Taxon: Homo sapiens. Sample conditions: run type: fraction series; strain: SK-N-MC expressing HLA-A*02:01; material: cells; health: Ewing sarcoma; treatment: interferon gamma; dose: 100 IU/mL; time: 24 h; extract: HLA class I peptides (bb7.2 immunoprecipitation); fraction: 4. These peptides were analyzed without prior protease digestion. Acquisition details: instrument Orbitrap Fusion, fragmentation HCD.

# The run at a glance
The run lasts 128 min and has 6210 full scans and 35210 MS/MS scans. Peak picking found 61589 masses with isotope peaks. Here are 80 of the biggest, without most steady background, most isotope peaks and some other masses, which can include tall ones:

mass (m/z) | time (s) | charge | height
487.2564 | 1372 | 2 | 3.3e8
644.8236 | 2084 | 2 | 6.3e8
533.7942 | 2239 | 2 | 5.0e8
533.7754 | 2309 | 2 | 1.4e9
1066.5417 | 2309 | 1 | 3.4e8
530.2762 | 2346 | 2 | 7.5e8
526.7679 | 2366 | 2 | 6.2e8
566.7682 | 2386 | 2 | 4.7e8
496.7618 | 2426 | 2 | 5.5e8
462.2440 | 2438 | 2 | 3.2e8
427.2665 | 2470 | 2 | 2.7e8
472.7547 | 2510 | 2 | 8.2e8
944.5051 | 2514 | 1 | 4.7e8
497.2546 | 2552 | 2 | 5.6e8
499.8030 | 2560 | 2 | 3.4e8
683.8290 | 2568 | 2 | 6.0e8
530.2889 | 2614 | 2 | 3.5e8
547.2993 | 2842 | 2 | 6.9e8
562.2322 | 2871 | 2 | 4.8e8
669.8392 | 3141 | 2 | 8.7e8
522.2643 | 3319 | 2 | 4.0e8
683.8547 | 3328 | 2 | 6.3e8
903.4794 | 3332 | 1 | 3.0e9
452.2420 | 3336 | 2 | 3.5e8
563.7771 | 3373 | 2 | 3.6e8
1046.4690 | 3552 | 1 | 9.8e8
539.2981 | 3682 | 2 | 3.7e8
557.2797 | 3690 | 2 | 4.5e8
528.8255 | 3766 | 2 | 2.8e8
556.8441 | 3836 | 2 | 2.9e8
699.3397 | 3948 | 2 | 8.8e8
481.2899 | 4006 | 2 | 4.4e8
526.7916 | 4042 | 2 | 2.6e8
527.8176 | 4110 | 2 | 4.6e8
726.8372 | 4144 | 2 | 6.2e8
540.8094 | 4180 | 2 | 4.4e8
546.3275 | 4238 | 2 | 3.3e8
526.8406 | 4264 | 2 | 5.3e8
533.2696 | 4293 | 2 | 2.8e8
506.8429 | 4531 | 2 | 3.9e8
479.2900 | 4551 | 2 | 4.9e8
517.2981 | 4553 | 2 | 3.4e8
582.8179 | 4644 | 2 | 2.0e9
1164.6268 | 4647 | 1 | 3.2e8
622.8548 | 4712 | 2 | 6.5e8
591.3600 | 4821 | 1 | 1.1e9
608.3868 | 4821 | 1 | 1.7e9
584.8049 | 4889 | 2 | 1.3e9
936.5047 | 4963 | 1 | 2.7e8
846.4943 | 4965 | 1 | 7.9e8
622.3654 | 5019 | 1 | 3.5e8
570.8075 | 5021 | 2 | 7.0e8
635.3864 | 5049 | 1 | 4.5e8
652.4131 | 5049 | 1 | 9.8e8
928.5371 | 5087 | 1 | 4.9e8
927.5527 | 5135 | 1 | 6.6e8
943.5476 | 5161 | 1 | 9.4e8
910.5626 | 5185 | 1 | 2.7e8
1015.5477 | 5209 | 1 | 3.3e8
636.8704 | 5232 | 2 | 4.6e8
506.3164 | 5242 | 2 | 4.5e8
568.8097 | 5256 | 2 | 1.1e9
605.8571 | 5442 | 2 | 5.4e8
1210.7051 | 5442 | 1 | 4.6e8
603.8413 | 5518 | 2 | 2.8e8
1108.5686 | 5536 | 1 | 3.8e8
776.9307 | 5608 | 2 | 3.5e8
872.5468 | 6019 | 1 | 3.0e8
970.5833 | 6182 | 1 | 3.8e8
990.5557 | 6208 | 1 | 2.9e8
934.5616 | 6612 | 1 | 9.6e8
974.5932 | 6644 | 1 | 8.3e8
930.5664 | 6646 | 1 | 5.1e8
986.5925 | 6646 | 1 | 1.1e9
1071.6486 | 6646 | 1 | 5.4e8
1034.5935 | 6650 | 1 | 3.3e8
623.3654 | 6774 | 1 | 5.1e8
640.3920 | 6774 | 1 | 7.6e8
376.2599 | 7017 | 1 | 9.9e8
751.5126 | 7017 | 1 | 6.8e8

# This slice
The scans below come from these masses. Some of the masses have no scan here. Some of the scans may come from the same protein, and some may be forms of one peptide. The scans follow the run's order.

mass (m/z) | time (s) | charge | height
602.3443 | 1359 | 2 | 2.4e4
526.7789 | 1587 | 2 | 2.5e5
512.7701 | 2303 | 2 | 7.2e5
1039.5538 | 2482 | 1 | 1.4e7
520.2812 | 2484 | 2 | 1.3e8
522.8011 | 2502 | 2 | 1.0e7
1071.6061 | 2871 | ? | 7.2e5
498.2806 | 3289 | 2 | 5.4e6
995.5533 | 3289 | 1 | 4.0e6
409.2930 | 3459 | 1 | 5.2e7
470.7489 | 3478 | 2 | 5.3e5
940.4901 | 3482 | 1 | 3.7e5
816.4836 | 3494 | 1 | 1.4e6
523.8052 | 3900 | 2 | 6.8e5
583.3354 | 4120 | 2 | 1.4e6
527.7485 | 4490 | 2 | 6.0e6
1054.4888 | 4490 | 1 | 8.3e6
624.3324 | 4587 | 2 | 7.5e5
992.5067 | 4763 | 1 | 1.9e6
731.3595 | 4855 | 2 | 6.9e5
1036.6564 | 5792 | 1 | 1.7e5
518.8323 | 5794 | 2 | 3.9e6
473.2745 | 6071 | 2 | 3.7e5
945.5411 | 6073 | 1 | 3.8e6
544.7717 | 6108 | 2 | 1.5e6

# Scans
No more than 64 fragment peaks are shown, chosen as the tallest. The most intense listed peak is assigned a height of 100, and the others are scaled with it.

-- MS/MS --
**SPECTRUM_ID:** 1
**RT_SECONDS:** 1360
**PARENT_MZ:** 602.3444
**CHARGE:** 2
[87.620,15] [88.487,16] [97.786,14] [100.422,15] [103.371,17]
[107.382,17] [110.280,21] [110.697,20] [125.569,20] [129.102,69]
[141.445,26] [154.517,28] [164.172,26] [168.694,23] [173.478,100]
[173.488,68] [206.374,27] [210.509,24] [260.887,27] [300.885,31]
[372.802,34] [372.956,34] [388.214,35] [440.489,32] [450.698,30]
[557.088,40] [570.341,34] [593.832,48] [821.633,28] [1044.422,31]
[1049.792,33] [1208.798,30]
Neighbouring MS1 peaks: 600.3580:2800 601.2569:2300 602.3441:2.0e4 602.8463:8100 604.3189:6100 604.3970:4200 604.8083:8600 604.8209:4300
Fragment assignments: no ion series assigned
Ranking: not identified

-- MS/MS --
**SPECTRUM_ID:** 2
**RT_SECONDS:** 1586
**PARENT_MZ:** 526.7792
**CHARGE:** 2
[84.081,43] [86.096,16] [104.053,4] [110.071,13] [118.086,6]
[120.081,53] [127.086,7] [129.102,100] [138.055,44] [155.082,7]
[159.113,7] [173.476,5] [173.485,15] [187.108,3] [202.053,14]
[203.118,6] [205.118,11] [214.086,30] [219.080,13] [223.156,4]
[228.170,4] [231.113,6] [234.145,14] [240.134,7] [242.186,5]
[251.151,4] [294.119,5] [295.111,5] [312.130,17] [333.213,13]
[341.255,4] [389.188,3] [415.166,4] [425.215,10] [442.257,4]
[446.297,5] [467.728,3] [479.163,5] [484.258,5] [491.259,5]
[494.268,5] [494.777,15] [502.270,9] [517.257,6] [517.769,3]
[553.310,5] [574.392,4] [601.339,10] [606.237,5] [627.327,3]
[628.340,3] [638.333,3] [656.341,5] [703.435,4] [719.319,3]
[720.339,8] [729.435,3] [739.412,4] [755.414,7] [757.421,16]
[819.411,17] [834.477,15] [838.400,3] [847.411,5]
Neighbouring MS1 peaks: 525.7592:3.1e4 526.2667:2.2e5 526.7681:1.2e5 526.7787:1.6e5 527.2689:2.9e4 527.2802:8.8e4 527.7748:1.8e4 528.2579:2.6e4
Fragment assignments: [(84.081, "Imm-K-NH3"), (86.096, "Imm-L/I"), (104.053, "Imm-M"), (155.082, "b2-CH4SO"), (219.080, "b2"), (234.145, "y2"), (333.213, "y3"), (415.166, "b4-CH4SO"), (446.297, "y4"), (479.163, "b4"), (491.259, "y8^2+"), (494.777, "p-CH4SO^2+"), (517.769, "p-H2O^2+"), (574.392, "y5"), (656.341, "b6-CH4SO"), (703.435, "y6"), (720.339, "b6"), (755.414, "b7-CH4SO"), (819.411, "b7"), (834.477, "y7")]
Ranking: {"AM[Oxidation]MEKLVKS": "99%"}
Source protein: Signal transducer and activator of transcription 2 (STAT2, P52630)
Probably co-isolated: FM[Oxidation]SSHIKSV, 2+, precursor 526.27. Ions: y1 118.086, y2 205.118, b2 295.111, b5 606.237, b6 719.319, y7 757.421, b7 847.411

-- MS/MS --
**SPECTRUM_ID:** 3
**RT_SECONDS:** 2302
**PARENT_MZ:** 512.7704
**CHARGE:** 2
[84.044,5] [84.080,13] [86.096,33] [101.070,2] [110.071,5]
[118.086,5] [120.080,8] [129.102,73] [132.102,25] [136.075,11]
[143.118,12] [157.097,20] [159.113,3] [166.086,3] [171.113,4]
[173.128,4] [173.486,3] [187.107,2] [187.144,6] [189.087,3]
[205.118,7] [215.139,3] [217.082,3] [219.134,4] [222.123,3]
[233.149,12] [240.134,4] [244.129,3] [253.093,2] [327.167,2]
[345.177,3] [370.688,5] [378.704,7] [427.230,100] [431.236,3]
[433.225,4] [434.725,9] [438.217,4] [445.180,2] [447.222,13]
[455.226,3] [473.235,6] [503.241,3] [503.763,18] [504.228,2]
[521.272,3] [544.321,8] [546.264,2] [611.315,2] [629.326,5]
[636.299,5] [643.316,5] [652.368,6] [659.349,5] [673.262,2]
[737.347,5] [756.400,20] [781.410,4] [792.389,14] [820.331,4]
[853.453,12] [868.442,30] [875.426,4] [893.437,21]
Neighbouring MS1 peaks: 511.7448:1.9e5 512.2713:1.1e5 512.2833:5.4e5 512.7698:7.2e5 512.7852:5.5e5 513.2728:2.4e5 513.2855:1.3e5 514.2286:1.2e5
Fragment assignments: [(84.044, "Imm-E-H2O"), (84.080, "Imm-K-NH3"), (86.096, "Imm-L/I"), (101.070, "Imm-Q"), (129.102, "a2"), (132.102, "y1"), (136.075, "Imm-Y"), (157.097, "b2"), (159.113, "int VS-CO"), (187.107, "int VS"), (189.087, "int SE-CO"), (215.139, "y2-H2O"), (217.082, "int SE"), (233.149, "y2"), (244.129, "b3"), (327.167, "int SEK-H2O"), (345.177, "int SEK"), (434.725, "y7^2+"), (438.217, "b8-H2O^2+"), (447.222, "b8^2+"), (473.235, "int SEKQ"), (503.763, "p-H2O^2+"), (521.272, "int KQYT"), (611.315, "b6-H2O"), (629.326, "b6"), (652.368, "y5"), (781.410, "y6"), (792.389, "b7"), (868.442, "y7"), (875.426, "b8-H2O"), (893.437, "b8")]
Ranking: {"GVSEKQYTI": "99%"}
Source protein: E3 ubiquitin-protein ligase RING1 (RING1, Q06587)

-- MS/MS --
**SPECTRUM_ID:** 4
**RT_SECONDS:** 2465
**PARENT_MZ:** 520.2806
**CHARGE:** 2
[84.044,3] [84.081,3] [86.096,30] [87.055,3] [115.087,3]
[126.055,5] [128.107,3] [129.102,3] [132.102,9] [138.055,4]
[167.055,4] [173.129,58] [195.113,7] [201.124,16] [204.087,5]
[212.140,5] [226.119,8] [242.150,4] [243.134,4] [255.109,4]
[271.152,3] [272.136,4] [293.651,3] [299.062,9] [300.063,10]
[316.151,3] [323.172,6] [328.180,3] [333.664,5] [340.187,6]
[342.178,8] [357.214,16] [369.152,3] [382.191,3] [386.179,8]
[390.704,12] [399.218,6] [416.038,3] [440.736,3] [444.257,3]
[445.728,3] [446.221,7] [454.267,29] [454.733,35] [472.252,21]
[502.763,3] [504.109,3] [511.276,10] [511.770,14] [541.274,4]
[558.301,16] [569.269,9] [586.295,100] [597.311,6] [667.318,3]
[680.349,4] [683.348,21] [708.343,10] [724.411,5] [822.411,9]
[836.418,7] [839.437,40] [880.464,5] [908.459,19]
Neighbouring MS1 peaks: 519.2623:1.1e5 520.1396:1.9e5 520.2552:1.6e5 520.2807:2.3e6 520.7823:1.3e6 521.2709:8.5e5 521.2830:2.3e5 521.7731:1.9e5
Fragment assignments: [(84.044, "Imm-Q-NH3"), (86.096, "Imm-L/I"), (87.055, "Imm-N"), (132.102, "y1"), (173.129, "a2"), (195.113, "int PP"), (201.124, "b2"), (226.119, "int PQ"), (242.150, "y2-H2O"), (243.134, "y2-NH3"), (271.152, "int RN"), (272.136, "int DR"), (293.651, "b5^2+"), (316.151, "b3"), (323.172, "int PPQ"), (333.664, "b6-NH3^2+"), (340.187, "y3-NH3"), (342.178, "b6^2+"), (357.214, "y3"), (382.191, "b7-NH3^2+"), (386.179, "int DRN"), (390.704, "b7^2+"), (444.257, "a4"), (445.728, "b8-H2O^2+"), (446.221, "b8-NH3^2+"), (454.267, "y4"), (454.733, "b8^2+"), (472.252, "b4"), (511.276, "p-H2O^2+"), (511.770, "p-NH3^2+"), (558.301, "a5"), (569.269, "b5-NH3"), (586.295, "b5"), (683.348, "b6"), (724.411, "y6"), (822.411, "y7-NH3"), (839.437, "y7"), (880.464, "a8"), (908.459, "b8")]
Ranking: {"SIDRNPPQL": "99%"}
Source protein: Signal transducer and activator of transcription 2 (STAT2, P52630)

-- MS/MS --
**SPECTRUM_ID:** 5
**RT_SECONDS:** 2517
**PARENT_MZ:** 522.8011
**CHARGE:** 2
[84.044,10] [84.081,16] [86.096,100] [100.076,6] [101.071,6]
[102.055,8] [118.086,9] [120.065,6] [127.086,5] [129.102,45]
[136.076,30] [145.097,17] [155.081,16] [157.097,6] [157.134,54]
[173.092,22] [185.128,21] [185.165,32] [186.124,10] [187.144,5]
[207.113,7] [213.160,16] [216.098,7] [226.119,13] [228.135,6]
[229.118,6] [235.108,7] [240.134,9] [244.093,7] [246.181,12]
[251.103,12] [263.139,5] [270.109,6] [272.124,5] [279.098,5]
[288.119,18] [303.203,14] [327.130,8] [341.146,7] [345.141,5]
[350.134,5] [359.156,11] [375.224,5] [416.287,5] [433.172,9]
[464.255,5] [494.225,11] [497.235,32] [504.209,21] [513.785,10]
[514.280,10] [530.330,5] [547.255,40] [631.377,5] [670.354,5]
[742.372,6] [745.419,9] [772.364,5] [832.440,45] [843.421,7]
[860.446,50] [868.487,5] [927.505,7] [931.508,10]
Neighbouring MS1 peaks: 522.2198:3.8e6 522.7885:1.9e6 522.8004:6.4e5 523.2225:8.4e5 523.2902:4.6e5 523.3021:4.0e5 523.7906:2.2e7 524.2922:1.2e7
Fragment assignments: [(84.044, "Imm-E-H2O"), (84.081, "Imm-K-NH3"), (86.096, "Imm-L/I"), (100.076, "y1-H2O"), (101.071, "Imm-Q"), (102.055, "Imm-E"), (118.086, "y1"), (185.165, "a2"), (213.160, "b2"), (246.181, "y2"), (327.130, "int DQT-H2O"), (345.141, "int DQT"), (375.224, "y3"), (464.255, "b8^2+"), (832.440, "y7"), (927.505, "b8"), (931.508, "y8")]
Ranking: {"LVDQTIEKV": "75%", "IVDQTIEKV": "20%"}
Source protein: Numb-like protein (NUMBL, Q9Y6R0) (or a close relative)
Probably co-isolated: ALDNTNIGKV, 2+, precursor 522.79. Ions: b2 185.128, y3 303.203, y4 416.287, y5 530.330, y6 631.377, b7 742.372, y7 745.419, y8 860.446

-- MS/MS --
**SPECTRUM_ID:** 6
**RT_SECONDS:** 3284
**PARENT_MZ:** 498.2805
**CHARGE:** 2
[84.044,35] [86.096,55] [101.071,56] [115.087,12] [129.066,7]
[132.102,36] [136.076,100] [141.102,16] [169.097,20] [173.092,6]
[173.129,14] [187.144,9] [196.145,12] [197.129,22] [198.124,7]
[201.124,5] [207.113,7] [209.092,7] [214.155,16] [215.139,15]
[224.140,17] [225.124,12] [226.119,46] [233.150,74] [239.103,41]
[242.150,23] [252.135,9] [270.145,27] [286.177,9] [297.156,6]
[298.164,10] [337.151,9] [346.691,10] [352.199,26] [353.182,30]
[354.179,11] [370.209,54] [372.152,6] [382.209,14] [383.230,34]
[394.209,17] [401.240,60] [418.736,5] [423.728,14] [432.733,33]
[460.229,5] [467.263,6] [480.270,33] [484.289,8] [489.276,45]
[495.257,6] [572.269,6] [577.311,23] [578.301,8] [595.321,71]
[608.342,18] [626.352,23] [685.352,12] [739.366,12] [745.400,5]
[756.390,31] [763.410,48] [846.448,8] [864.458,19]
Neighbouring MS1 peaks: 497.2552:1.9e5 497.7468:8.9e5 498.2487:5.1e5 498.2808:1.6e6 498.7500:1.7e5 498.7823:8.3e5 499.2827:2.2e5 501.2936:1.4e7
Fragment assignments: [(84.044, "Imm-Q-NH3"), (86.096, "Imm-L/I"), (101.071, "a1"), (132.102, "y1"), (141.102, "int PA-CO"), (169.097, "int PA"), (173.092, "int AT"), (198.124, "int QP-CO"), (214.155, "a2"), (215.139, "y2-H2O"), (224.140, "b2-H2O"), (225.124, "b2-NH3"), (226.119, "int QP"), (233.150, "y2"), (242.150, "b2"), (252.135, "int PAT-H2O"), (270.145, "int PAT"), (286.177, "y3-H2O"), (297.156, "int QPA"), (352.199, "b3-H2O"), (353.182, "b3-NH3"), (354.179, "int QPQ"), (370.209, "b3"), (383.230, "y4-H2O"), (394.209, "int PQPA"), (401.240, "y4"), (467.263, "b4"), (489.276, "p-H2O^2+"), (495.257, "int PQPAT"), (577.311, "b5-H2O"), (595.321, "b5"), (608.342, "y6-H2O"), (626.352, "y6"), (745.400, "b7-H2O"), (763.410, "b7"), (846.448, "b8-H2O"), (864.458, "b8")]
Ranking: {"QLQPQPATL": "99%"}
Source protein: Numb-like protein (NUMBL, Q9Y6R0)

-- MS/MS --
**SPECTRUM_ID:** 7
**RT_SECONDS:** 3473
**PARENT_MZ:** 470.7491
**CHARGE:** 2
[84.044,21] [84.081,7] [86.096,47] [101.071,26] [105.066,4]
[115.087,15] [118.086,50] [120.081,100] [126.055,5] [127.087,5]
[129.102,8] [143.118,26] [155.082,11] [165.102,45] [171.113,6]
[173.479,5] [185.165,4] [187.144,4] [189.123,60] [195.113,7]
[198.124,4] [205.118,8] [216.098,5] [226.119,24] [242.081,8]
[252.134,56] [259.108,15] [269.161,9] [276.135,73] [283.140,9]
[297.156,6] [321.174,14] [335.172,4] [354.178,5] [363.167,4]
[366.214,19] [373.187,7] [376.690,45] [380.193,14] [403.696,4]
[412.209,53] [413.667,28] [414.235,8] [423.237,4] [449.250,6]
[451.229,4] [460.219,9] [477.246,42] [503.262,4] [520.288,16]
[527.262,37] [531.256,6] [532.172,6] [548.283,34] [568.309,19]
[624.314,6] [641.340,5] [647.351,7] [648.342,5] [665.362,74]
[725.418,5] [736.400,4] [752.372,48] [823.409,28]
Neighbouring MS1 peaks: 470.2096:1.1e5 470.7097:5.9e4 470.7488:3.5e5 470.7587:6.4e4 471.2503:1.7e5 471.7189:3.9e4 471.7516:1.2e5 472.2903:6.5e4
Fragment assignments: [(84.044, "Imm-Q-NH3"), (101.071, "Imm-Q"), (118.086, "y1"), (120.081, "Imm-F"), (127.087, "int PG-CO"), (155.082, "int PG"), (171.113, "y2-H2O"), (189.123, "y2"), (195.113, "int PP"), (198.124, "int QP-CO"), (226.119, "int QP"), (252.134, "int PPG"), (259.108, "b2-NH3"), (276.135, "b2"), (283.140, "int GPQ"), (297.156, "int PQA"), (354.178, "int GPQA"), (373.187, "b3"), (380.193, "int QPPG"), (414.235, "y4"), (451.229, "int PGPQA"), (477.246, "int PPGPQ"), (527.262, "b5"), (548.283, "int PPGPQA"), (568.309, "y6"), (624.314, "b6"), (648.342, "y7-NH3"), (665.362, "y7"), (752.372, "b7"), (823.409, "b8")]
Ranking: {"FQPPGPQAV": "99%"}
Source protein: Probable bifunctional dTTP/UTP pyrophosphatase/methyltransferase protein (ASMTL, O95671)

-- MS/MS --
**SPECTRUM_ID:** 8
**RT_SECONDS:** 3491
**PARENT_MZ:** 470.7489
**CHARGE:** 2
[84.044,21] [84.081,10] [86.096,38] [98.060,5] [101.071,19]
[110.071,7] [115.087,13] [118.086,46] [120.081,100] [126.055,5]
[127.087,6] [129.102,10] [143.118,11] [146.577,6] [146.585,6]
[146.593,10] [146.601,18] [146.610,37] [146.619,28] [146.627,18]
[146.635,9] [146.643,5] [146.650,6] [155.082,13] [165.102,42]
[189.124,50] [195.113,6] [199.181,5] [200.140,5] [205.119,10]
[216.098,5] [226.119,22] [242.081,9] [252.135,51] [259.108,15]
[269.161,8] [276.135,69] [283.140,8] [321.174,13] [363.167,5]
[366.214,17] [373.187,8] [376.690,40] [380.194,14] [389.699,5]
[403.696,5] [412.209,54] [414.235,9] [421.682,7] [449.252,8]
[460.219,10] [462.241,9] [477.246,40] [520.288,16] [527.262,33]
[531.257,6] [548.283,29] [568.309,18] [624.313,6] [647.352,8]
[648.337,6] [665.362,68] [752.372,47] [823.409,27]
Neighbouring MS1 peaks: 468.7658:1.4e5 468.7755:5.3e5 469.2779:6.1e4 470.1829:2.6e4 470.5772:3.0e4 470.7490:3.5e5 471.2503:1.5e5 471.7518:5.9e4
The same precursor as scan 7 and at about the same time. Shared peaks include that scan's b6, b7, b8, y1, y2, y4, y6 and y7.
Fragment assignments: [(84.044, "Imm-Q-NH3"), (101.071, "Imm-Q"), (118.086, "y1"), (120.081, "Imm-F"), (127.087, "int PG-CO"), (155.082, "int PG"), (189.124, "y2"), (195.113, "int PP"), (226.119, "int QP"), (252.135, "int PPG"), (259.108, "b2-NH3"), (276.135, "b2"), (283.140, "int GPQ"), (373.187, "b3"), (380.194, "int QPPG"), (414.235, "y4"), (477.246, "int PPGPQ"), (527.262, "b5"), (548.283, "int PPGPQA"), (568.309, "y6"), (624.313, "b6"), (648.337, "y7-NH3"), (665.362, "y7"), (752.372, "b7"), (823.409, "b8")]
Ranking: {"FQPPGPQAV": "99%"}
Source protein: Probable bifunctional dTTP/UTP pyrophosphatase/methyltransferase protein (ASMTL, O95671)

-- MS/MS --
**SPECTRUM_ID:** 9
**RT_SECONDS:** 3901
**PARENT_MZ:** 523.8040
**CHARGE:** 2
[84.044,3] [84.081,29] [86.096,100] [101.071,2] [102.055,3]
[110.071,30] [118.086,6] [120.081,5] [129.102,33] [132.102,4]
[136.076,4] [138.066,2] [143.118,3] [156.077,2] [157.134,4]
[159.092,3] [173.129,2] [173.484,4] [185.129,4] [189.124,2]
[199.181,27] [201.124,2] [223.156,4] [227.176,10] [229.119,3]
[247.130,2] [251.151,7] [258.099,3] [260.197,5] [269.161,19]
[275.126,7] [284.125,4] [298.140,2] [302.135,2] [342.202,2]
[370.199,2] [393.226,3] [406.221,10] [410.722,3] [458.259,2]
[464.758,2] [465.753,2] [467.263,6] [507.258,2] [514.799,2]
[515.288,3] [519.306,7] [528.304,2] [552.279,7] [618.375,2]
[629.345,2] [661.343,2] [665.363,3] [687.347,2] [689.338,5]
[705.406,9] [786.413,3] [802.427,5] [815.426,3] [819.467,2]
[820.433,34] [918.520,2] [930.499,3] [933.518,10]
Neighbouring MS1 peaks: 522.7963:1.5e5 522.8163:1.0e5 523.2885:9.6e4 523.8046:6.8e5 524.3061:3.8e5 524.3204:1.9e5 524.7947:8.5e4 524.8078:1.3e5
Fragment assignments: [(86.096, "Imm-L/I"), (110.071, "Imm-H"), (132.102, "y1"), (199.181, "a2"), (201.124, "int LD-CO"), (227.176, "b2"), (229.119, "int LD"), (247.130, "int HH-CO"), (251.151, "y2-H2O"), (269.161, "y2"), (275.126, "int HH"), (284.125, "int DSV-H2O"), (302.135, "int DSV"), (342.202, "b3"), (406.221, "y3"), (410.722, "y7^2+"), (458.259, "b8^2+"), (467.263, "y8^2+"), (514.799, "p-H2O^2+"), (515.288, "p-NH3^2+"), (519.306, "y4"), (528.304, "b5"), (618.375, "y5"), (705.406, "y6"), (802.427, "y7-H2O"), (820.433, "y7"), (933.518, "y8")]
Ranking: {"ILDSVLHHL": "99%"}
Source protein: E3 ubiquitin-protein ligase HECTD3 (HECTD3, Q5T447)

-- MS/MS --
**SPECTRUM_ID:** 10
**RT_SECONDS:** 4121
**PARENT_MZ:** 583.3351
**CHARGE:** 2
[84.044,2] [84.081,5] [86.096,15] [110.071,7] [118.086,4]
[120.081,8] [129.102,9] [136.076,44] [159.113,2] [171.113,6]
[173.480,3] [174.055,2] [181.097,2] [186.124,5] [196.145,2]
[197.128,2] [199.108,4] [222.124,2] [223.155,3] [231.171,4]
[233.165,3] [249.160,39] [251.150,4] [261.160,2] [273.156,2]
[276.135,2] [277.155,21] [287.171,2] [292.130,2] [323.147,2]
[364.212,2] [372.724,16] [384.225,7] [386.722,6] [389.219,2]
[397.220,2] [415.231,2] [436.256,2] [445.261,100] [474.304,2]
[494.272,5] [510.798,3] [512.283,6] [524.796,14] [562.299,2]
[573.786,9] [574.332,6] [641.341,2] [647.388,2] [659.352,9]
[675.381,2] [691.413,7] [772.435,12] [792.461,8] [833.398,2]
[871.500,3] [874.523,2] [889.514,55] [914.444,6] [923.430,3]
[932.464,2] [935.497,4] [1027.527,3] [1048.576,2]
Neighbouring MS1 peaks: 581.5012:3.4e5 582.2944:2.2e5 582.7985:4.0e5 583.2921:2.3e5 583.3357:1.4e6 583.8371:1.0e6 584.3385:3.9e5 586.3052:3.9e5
Fragment assignments: [(84.044, "Imm-Q-NH3"), (84.081, "Imm-K-NH3"), (86.096, "Imm-L/I"), (118.086, "y1"), (120.081, "Imm-F"), (136.076, "Imm-Y"), (171.113, "int PT-CO"), (181.097, "int PT-H2O"), (186.124, "int GK"), (199.108, "int PT"), (231.171, "y2"), (233.165, "int FL-CO"), (249.160, "a2"), (261.160, "int FL"), (276.135, "int QF"), (277.155, "b2"), (287.171, "int TGK"), (384.225, "int PTGK"), (389.219, "int QFL"), (415.231, "int TGKQ"), (436.256, "y8-H2O^2+"), (445.261, "y8^2+"), (512.283, "int PTGKQ"), (524.796, "b9^2+"), (574.332, "p-H2O^2+"), (659.352, "int PTGKQF"), (691.413, "y6"), (792.461, "y7"), (871.500, "y8-H2O"), (889.514, "y8"), (935.497, "b8"), (1048.576, "b9")]
Ranking: {"YLPTGKQFLV": "99%"}
Source protein: Ubiquitin-like-conjugating enzyme ATG3 (ATG3, Q9NT62)

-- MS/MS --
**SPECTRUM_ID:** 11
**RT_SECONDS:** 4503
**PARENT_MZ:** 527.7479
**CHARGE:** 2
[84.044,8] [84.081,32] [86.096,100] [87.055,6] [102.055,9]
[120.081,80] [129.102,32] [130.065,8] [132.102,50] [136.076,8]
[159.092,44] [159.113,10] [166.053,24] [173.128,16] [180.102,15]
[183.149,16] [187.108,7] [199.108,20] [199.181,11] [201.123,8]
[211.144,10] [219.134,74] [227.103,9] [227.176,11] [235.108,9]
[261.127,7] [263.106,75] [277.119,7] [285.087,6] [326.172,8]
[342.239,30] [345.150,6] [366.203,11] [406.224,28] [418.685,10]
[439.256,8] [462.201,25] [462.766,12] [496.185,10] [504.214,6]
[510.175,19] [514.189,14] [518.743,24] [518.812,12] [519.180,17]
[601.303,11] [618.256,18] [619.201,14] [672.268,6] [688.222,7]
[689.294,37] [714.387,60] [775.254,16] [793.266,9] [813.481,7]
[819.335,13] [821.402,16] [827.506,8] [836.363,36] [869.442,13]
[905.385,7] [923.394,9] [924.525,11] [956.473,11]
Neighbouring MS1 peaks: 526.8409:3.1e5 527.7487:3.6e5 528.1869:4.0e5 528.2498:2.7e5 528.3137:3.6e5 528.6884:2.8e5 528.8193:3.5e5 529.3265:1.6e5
Fragment assignments: [(84.044, "Imm-Q-NH3"), (86.096, "Imm-L/I"), (87.055, "Imm-N"), (120.081, "Imm-F"), (132.102, "y1"), (201.123, "y2-H2O"), (219.134, "y2"), (261.127, "b2"), (366.203, "y3"), (504.214, "b4"), (518.743, "p-H2O^2+"), (618.256, "b5"), (672.268, "b6-NH3"), (689.294, "b6"), (819.335, "b7-NH3"), (836.363, "b7"), (905.385, "b8-H2O"), (923.394, "b8")]
Ranking: {"LM[Oxidation]DQNAFSL": "99%"}
Source protein: General transcription factor IIH subunit 5 (GTF2H5, Q6ZYL4)
Probably co-isolated: KM[Oxidation]PEVIPIL, 2+, precursor 528.31. Ions: y3 342.239, b5 601.303, b6 714.387, b8 924.525

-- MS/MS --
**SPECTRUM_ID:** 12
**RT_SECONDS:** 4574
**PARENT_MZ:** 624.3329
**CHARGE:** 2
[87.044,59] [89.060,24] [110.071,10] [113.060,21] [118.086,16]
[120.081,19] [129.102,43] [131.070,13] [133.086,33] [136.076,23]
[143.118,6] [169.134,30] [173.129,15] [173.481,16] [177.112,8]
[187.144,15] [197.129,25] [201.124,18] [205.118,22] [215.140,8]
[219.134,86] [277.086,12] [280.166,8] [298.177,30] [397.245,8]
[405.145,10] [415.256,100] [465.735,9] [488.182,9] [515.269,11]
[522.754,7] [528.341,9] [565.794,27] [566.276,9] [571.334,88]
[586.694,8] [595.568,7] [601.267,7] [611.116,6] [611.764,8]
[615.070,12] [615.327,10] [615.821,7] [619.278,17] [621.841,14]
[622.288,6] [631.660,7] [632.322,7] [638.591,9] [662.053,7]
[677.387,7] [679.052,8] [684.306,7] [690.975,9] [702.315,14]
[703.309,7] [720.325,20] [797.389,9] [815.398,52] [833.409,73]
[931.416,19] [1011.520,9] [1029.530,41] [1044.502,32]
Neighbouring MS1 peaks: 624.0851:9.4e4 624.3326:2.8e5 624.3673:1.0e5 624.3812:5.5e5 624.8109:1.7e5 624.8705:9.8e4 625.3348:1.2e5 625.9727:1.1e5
Fragment assignments: [(118.086, "y1"), (187.144, "a2"), (197.129, "b2-H2O"), (201.124, "y2-H2O"), (215.140, "b2"), (219.134, "y2"), (277.086, "int M[Oxidation]E"), (298.177, "b3-CH4SO"), (397.245, "y4-H2O"), (405.145, "int M[Oxidation]EQ"), (415.256, "y4"), (528.341, "y5"), (601.267, "b5-H2O"), (615.327, "p-H2O^2+"), (615.821, "p-NH3^2+"), (619.278, "b5"), (702.315, "b6-H2O"), (720.325, "b6"), (815.398, "b7-H2O"), (833.409, "b7"), (1011.520, "b9-H2O"), (1029.530, "b9")]
Ranking: {"TLM[Oxidation]EQTLPVTV": "99%"}
Source protein: 116 kDa U5 small nuclear ribonucleoprotein component (EFTUD2, Q15029)

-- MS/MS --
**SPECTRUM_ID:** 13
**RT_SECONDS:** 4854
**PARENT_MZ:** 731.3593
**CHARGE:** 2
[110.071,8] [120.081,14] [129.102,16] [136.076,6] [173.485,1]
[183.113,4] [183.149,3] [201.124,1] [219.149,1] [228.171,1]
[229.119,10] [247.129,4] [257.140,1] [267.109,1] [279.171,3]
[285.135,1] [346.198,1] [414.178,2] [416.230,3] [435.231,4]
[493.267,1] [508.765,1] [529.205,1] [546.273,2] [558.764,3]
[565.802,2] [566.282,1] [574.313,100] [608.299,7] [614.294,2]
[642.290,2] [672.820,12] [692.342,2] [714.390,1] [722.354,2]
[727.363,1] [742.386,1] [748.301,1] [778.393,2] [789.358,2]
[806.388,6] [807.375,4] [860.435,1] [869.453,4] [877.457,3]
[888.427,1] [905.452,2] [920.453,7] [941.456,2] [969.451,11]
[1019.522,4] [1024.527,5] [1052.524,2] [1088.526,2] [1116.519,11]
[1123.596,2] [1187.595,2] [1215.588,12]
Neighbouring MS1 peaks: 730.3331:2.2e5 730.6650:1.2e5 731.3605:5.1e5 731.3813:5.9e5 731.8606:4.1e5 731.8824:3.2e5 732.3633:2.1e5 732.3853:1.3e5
Fragment assignments: [(120.081, "Imm-F"), (136.076, "Imm-Y"), (229.119, "y2-H2O"), (247.129, "y2"), (346.198, "y3"), (493.267, "y4"), (546.273, "b4"), (558.764, "b8^2+"), (608.299, "b9^2+"), (672.820, "b10^2+"), (722.354, "p-H2O^2+"), (742.386, "b6-CH4SO"), (778.393, "a6"), (789.358, "b6-NH3"), (806.388, "b6"), (905.452, "b7-CH4SO"), (941.456, "a7"), (969.451, "b7"), (1052.524, "b8-CH4SO"), (1088.526, "a8"), (1116.519, "b8"), (1187.595, "a9"), (1215.588, "b9")]
Ranking: {"RLM[Oxidation]EPYYFVEV": "99%"}
Source protein: 116 kDa U5 small nuclear ribonucleoprotein component (EFTUD2, Q15029)

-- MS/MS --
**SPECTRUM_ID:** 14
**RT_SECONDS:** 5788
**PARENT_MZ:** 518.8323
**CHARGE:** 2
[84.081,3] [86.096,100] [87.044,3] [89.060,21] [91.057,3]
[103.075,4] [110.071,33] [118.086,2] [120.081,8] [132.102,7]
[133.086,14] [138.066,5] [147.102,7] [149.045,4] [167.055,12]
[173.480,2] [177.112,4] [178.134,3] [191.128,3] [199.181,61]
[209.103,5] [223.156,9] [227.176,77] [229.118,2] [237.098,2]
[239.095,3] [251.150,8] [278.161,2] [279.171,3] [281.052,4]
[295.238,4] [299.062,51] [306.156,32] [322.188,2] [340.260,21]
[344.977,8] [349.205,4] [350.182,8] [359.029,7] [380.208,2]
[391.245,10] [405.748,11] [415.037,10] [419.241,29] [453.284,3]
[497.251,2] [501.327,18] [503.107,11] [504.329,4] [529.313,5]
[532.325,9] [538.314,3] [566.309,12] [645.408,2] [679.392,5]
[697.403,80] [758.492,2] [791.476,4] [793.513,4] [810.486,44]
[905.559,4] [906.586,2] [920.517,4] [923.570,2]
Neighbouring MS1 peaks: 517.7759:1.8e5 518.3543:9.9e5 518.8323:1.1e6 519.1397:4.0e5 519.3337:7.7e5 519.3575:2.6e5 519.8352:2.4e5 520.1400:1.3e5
Fragment assignments: [(86.096, "Imm-L/I"), (110.071, "Imm-H"), (120.081, "Imm-F"), (132.102, "y1"), (199.181, "a2"), (209.103, "int AH"), (223.156, "int HI-CO"), (227.176, "b2"), (251.150, "int HI"), (279.171, "y2"), (306.156, "int PAH"), (322.188, "int AHI"), (340.260, "b3"), (349.205, "y6^2+"), (405.748, "y7^2+"), (419.241, "int IPAH"), (453.284, "b8^2+"), (529.313, "y4"), (566.309, "int PAHIF"), (645.408, "b6"), (697.403, "y6"), (758.492, "b7"), (810.486, "y7"), (905.559, "b8"), (923.570, "y8")]
Ranking: {"LLIPAHIFI": "99%"}
Source protein: Sodium-dependent multivitamin transporter (SLC5A6, Q9Y289)

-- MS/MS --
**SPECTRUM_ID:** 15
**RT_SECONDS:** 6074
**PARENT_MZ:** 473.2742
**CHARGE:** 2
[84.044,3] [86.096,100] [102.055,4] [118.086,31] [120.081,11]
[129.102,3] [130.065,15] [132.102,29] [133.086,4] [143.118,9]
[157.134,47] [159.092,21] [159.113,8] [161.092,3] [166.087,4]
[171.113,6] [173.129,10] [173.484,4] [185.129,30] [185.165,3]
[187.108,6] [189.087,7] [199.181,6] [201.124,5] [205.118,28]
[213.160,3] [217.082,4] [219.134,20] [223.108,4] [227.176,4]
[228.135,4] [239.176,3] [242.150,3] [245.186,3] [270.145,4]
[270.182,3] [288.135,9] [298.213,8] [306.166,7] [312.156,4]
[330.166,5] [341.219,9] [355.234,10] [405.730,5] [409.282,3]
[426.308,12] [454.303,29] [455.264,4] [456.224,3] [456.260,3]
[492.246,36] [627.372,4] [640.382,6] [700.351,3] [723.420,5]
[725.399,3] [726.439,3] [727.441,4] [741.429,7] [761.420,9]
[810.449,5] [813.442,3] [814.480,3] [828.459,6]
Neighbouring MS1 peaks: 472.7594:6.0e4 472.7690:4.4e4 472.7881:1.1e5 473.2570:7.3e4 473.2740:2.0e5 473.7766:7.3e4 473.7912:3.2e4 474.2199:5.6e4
Fragment assignments: [(86.096, "Imm-L/I"), (118.086, "y1"), (143.118, "int LG-CO"), (157.134, "a2"), (159.092, "Imm-W"), (161.092, "int TS-CO"), (171.113, "int LG"), (185.129, "b2"), (187.108, "y2-H2O"), (189.087, "int TS"), (199.181, "int LL-CO"), (205.118, "y2"), (227.176, "int LL"), (270.182, "int LGV"), (288.135, "int WT"), (298.213, "b3"), (306.166, "y3"), (355.234, "b4"), (426.308, "a5"), (454.303, "b5"), (456.260, "int LGVW"), (492.246, "y4"), (640.382, "b6"), (723.420, "b7-H2O"), (741.429, "b7"), (761.420, "y7"), (810.449, "b8-H2O"), (828.459, "b8")]
Ranking: {"ALLGVWTSV": "99%"}
Source protein: Aspartyl/asparaginyl beta-hydroxylase (ASPH, Q12797)

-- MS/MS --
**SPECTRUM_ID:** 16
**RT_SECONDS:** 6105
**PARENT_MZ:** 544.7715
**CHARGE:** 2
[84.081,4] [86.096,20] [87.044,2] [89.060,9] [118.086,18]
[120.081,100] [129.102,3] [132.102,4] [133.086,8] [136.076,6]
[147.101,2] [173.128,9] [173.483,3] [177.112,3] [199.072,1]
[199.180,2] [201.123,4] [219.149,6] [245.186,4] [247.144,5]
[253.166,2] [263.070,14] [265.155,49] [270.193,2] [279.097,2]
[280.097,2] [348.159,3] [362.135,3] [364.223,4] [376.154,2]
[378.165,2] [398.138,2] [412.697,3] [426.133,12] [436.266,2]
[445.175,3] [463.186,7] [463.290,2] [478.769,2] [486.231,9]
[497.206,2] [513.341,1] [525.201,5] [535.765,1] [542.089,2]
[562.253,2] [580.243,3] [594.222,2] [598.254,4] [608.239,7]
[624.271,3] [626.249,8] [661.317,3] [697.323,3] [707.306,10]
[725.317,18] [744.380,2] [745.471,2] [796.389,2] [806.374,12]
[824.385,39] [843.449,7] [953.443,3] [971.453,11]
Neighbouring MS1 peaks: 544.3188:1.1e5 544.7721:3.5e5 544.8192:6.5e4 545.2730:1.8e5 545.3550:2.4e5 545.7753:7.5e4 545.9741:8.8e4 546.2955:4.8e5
Fragment assignments: [(86.096, "Imm-L/I"), (118.086, "y1"), (120.081, "Imm-F"), (136.076, "Imm-Y"), (173.128, "a2"), (201.123, "b2"), (247.144, "y2-H2O"), (263.070, "int M[Oxidation]D"), (265.155, "y2"), (279.097, "int DY"), (348.159, "b3"), (364.223, "y3"), (376.154, "int IM[Oxidation]D"), (378.165, "int DYV"), (426.133, "int M[Oxidation]DY"), (445.175, "b4-H2O"), (463.186, "b4"), (463.290, "y4"), (525.201, "int M[Oxidation]DYV"), (535.765, "p-H2O^2+"), (562.253, "b5-CH4SO"), (598.254, "a5"), (608.239, "b5-H2O"), (626.249, "b5"), (661.317, "b6-CH4SO"), (697.323, "a6"), (707.306, "b6-H2O"), (725.317, "b6"), (796.389, "a7"), (806.374, "b7-H2O"), (824.385, "b7"), (953.443, "b8-H2O"), (971.453, "b8")]
Ranking: {"SIM[Oxidation]DYVVFV": "99%"}
Source protein: Sodium-dependent multivitamin transporter (SLC5A6, Q9Y289)

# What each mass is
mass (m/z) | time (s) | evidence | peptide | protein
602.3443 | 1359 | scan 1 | no label | -
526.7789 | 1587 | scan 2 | AM[Oxidation]MEKLVKS | STAT2
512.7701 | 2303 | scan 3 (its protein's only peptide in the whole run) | GVSEKQYTI | RING1 (rests on one peptide)
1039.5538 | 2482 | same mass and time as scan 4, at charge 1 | SIDRNPPQL | STAT2
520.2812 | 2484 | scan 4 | SIDRNPPQL | STAT2
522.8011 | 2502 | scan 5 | LVDQTIEKV (I or L uncertain) | NUMBL (or a close relative)
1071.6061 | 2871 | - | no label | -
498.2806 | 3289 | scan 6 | QLQPQPATL | NUMBL
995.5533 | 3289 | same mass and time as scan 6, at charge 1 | QLQPQPATL | NUMBL
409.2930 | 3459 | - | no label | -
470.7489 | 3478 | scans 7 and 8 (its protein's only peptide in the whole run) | FQPPGPQAV | ASMTL (rests on one peptide)
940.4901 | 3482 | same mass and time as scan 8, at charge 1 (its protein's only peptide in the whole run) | FQPPGPQAV | ASMTL (rests on one peptide)
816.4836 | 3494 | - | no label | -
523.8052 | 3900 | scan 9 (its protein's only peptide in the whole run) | ILDSVLHHL | HECTD3 (rests on one peptide)
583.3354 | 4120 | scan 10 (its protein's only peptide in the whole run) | YLPTGKQFLV | ATG3 (rests on one peptide)
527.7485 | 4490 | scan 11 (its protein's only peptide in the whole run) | LM[Oxidation]DQNAFSL | GTF2H5 (rests on one peptide)
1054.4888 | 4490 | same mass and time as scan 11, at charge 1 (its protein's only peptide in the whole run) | LM[Oxidation]DQNAFSL | GTF2H5 (rests on one peptide)
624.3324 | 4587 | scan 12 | TLM[Oxidation]EQTLPVTV | EFTUD2
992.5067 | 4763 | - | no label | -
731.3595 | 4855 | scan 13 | RLM[Oxidation]EPYYFVEV | EFTUD2
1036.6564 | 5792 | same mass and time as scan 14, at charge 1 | LLIPAHIFI | SLC5A6
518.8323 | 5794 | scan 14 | LLIPAHIFI | SLC5A6
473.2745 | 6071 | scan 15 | ALLGVWTSV | ASPH
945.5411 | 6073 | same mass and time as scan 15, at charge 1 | ALLGVWTSV | ASPH
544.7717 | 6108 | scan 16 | SIM[Oxidation]DYVVFV | SLC5A6

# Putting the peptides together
- Scans 2 and 4: 2 peptides of Signal transducer and activator of transcription 2 (STAT2, P52630). These scans cover residues 154-162 and 362-370 of its 851 residues.
- Scans 5 and 6: 2 peptides of Numb-like protein (NUMBL, Q9Y6R0). These scans cover residues 136-144 and 525-533 of its 609 residues. 1 of the peptides could also come from a close relative.
- Scans 12 and 13: 2 peptides of 116 kDa U5 small nuclear ribonucleoprotein component (EFTUD2, Q15029). These scans cover residues 103-113 and 826-836 of its 972 residues.
- Scans 14 and 16: 2 peptides of Sodium-dependent multivitamin transporter (SLC5A6, Q9Y289). These scans cover residues 25-33 and 110-118 of its 635 residues.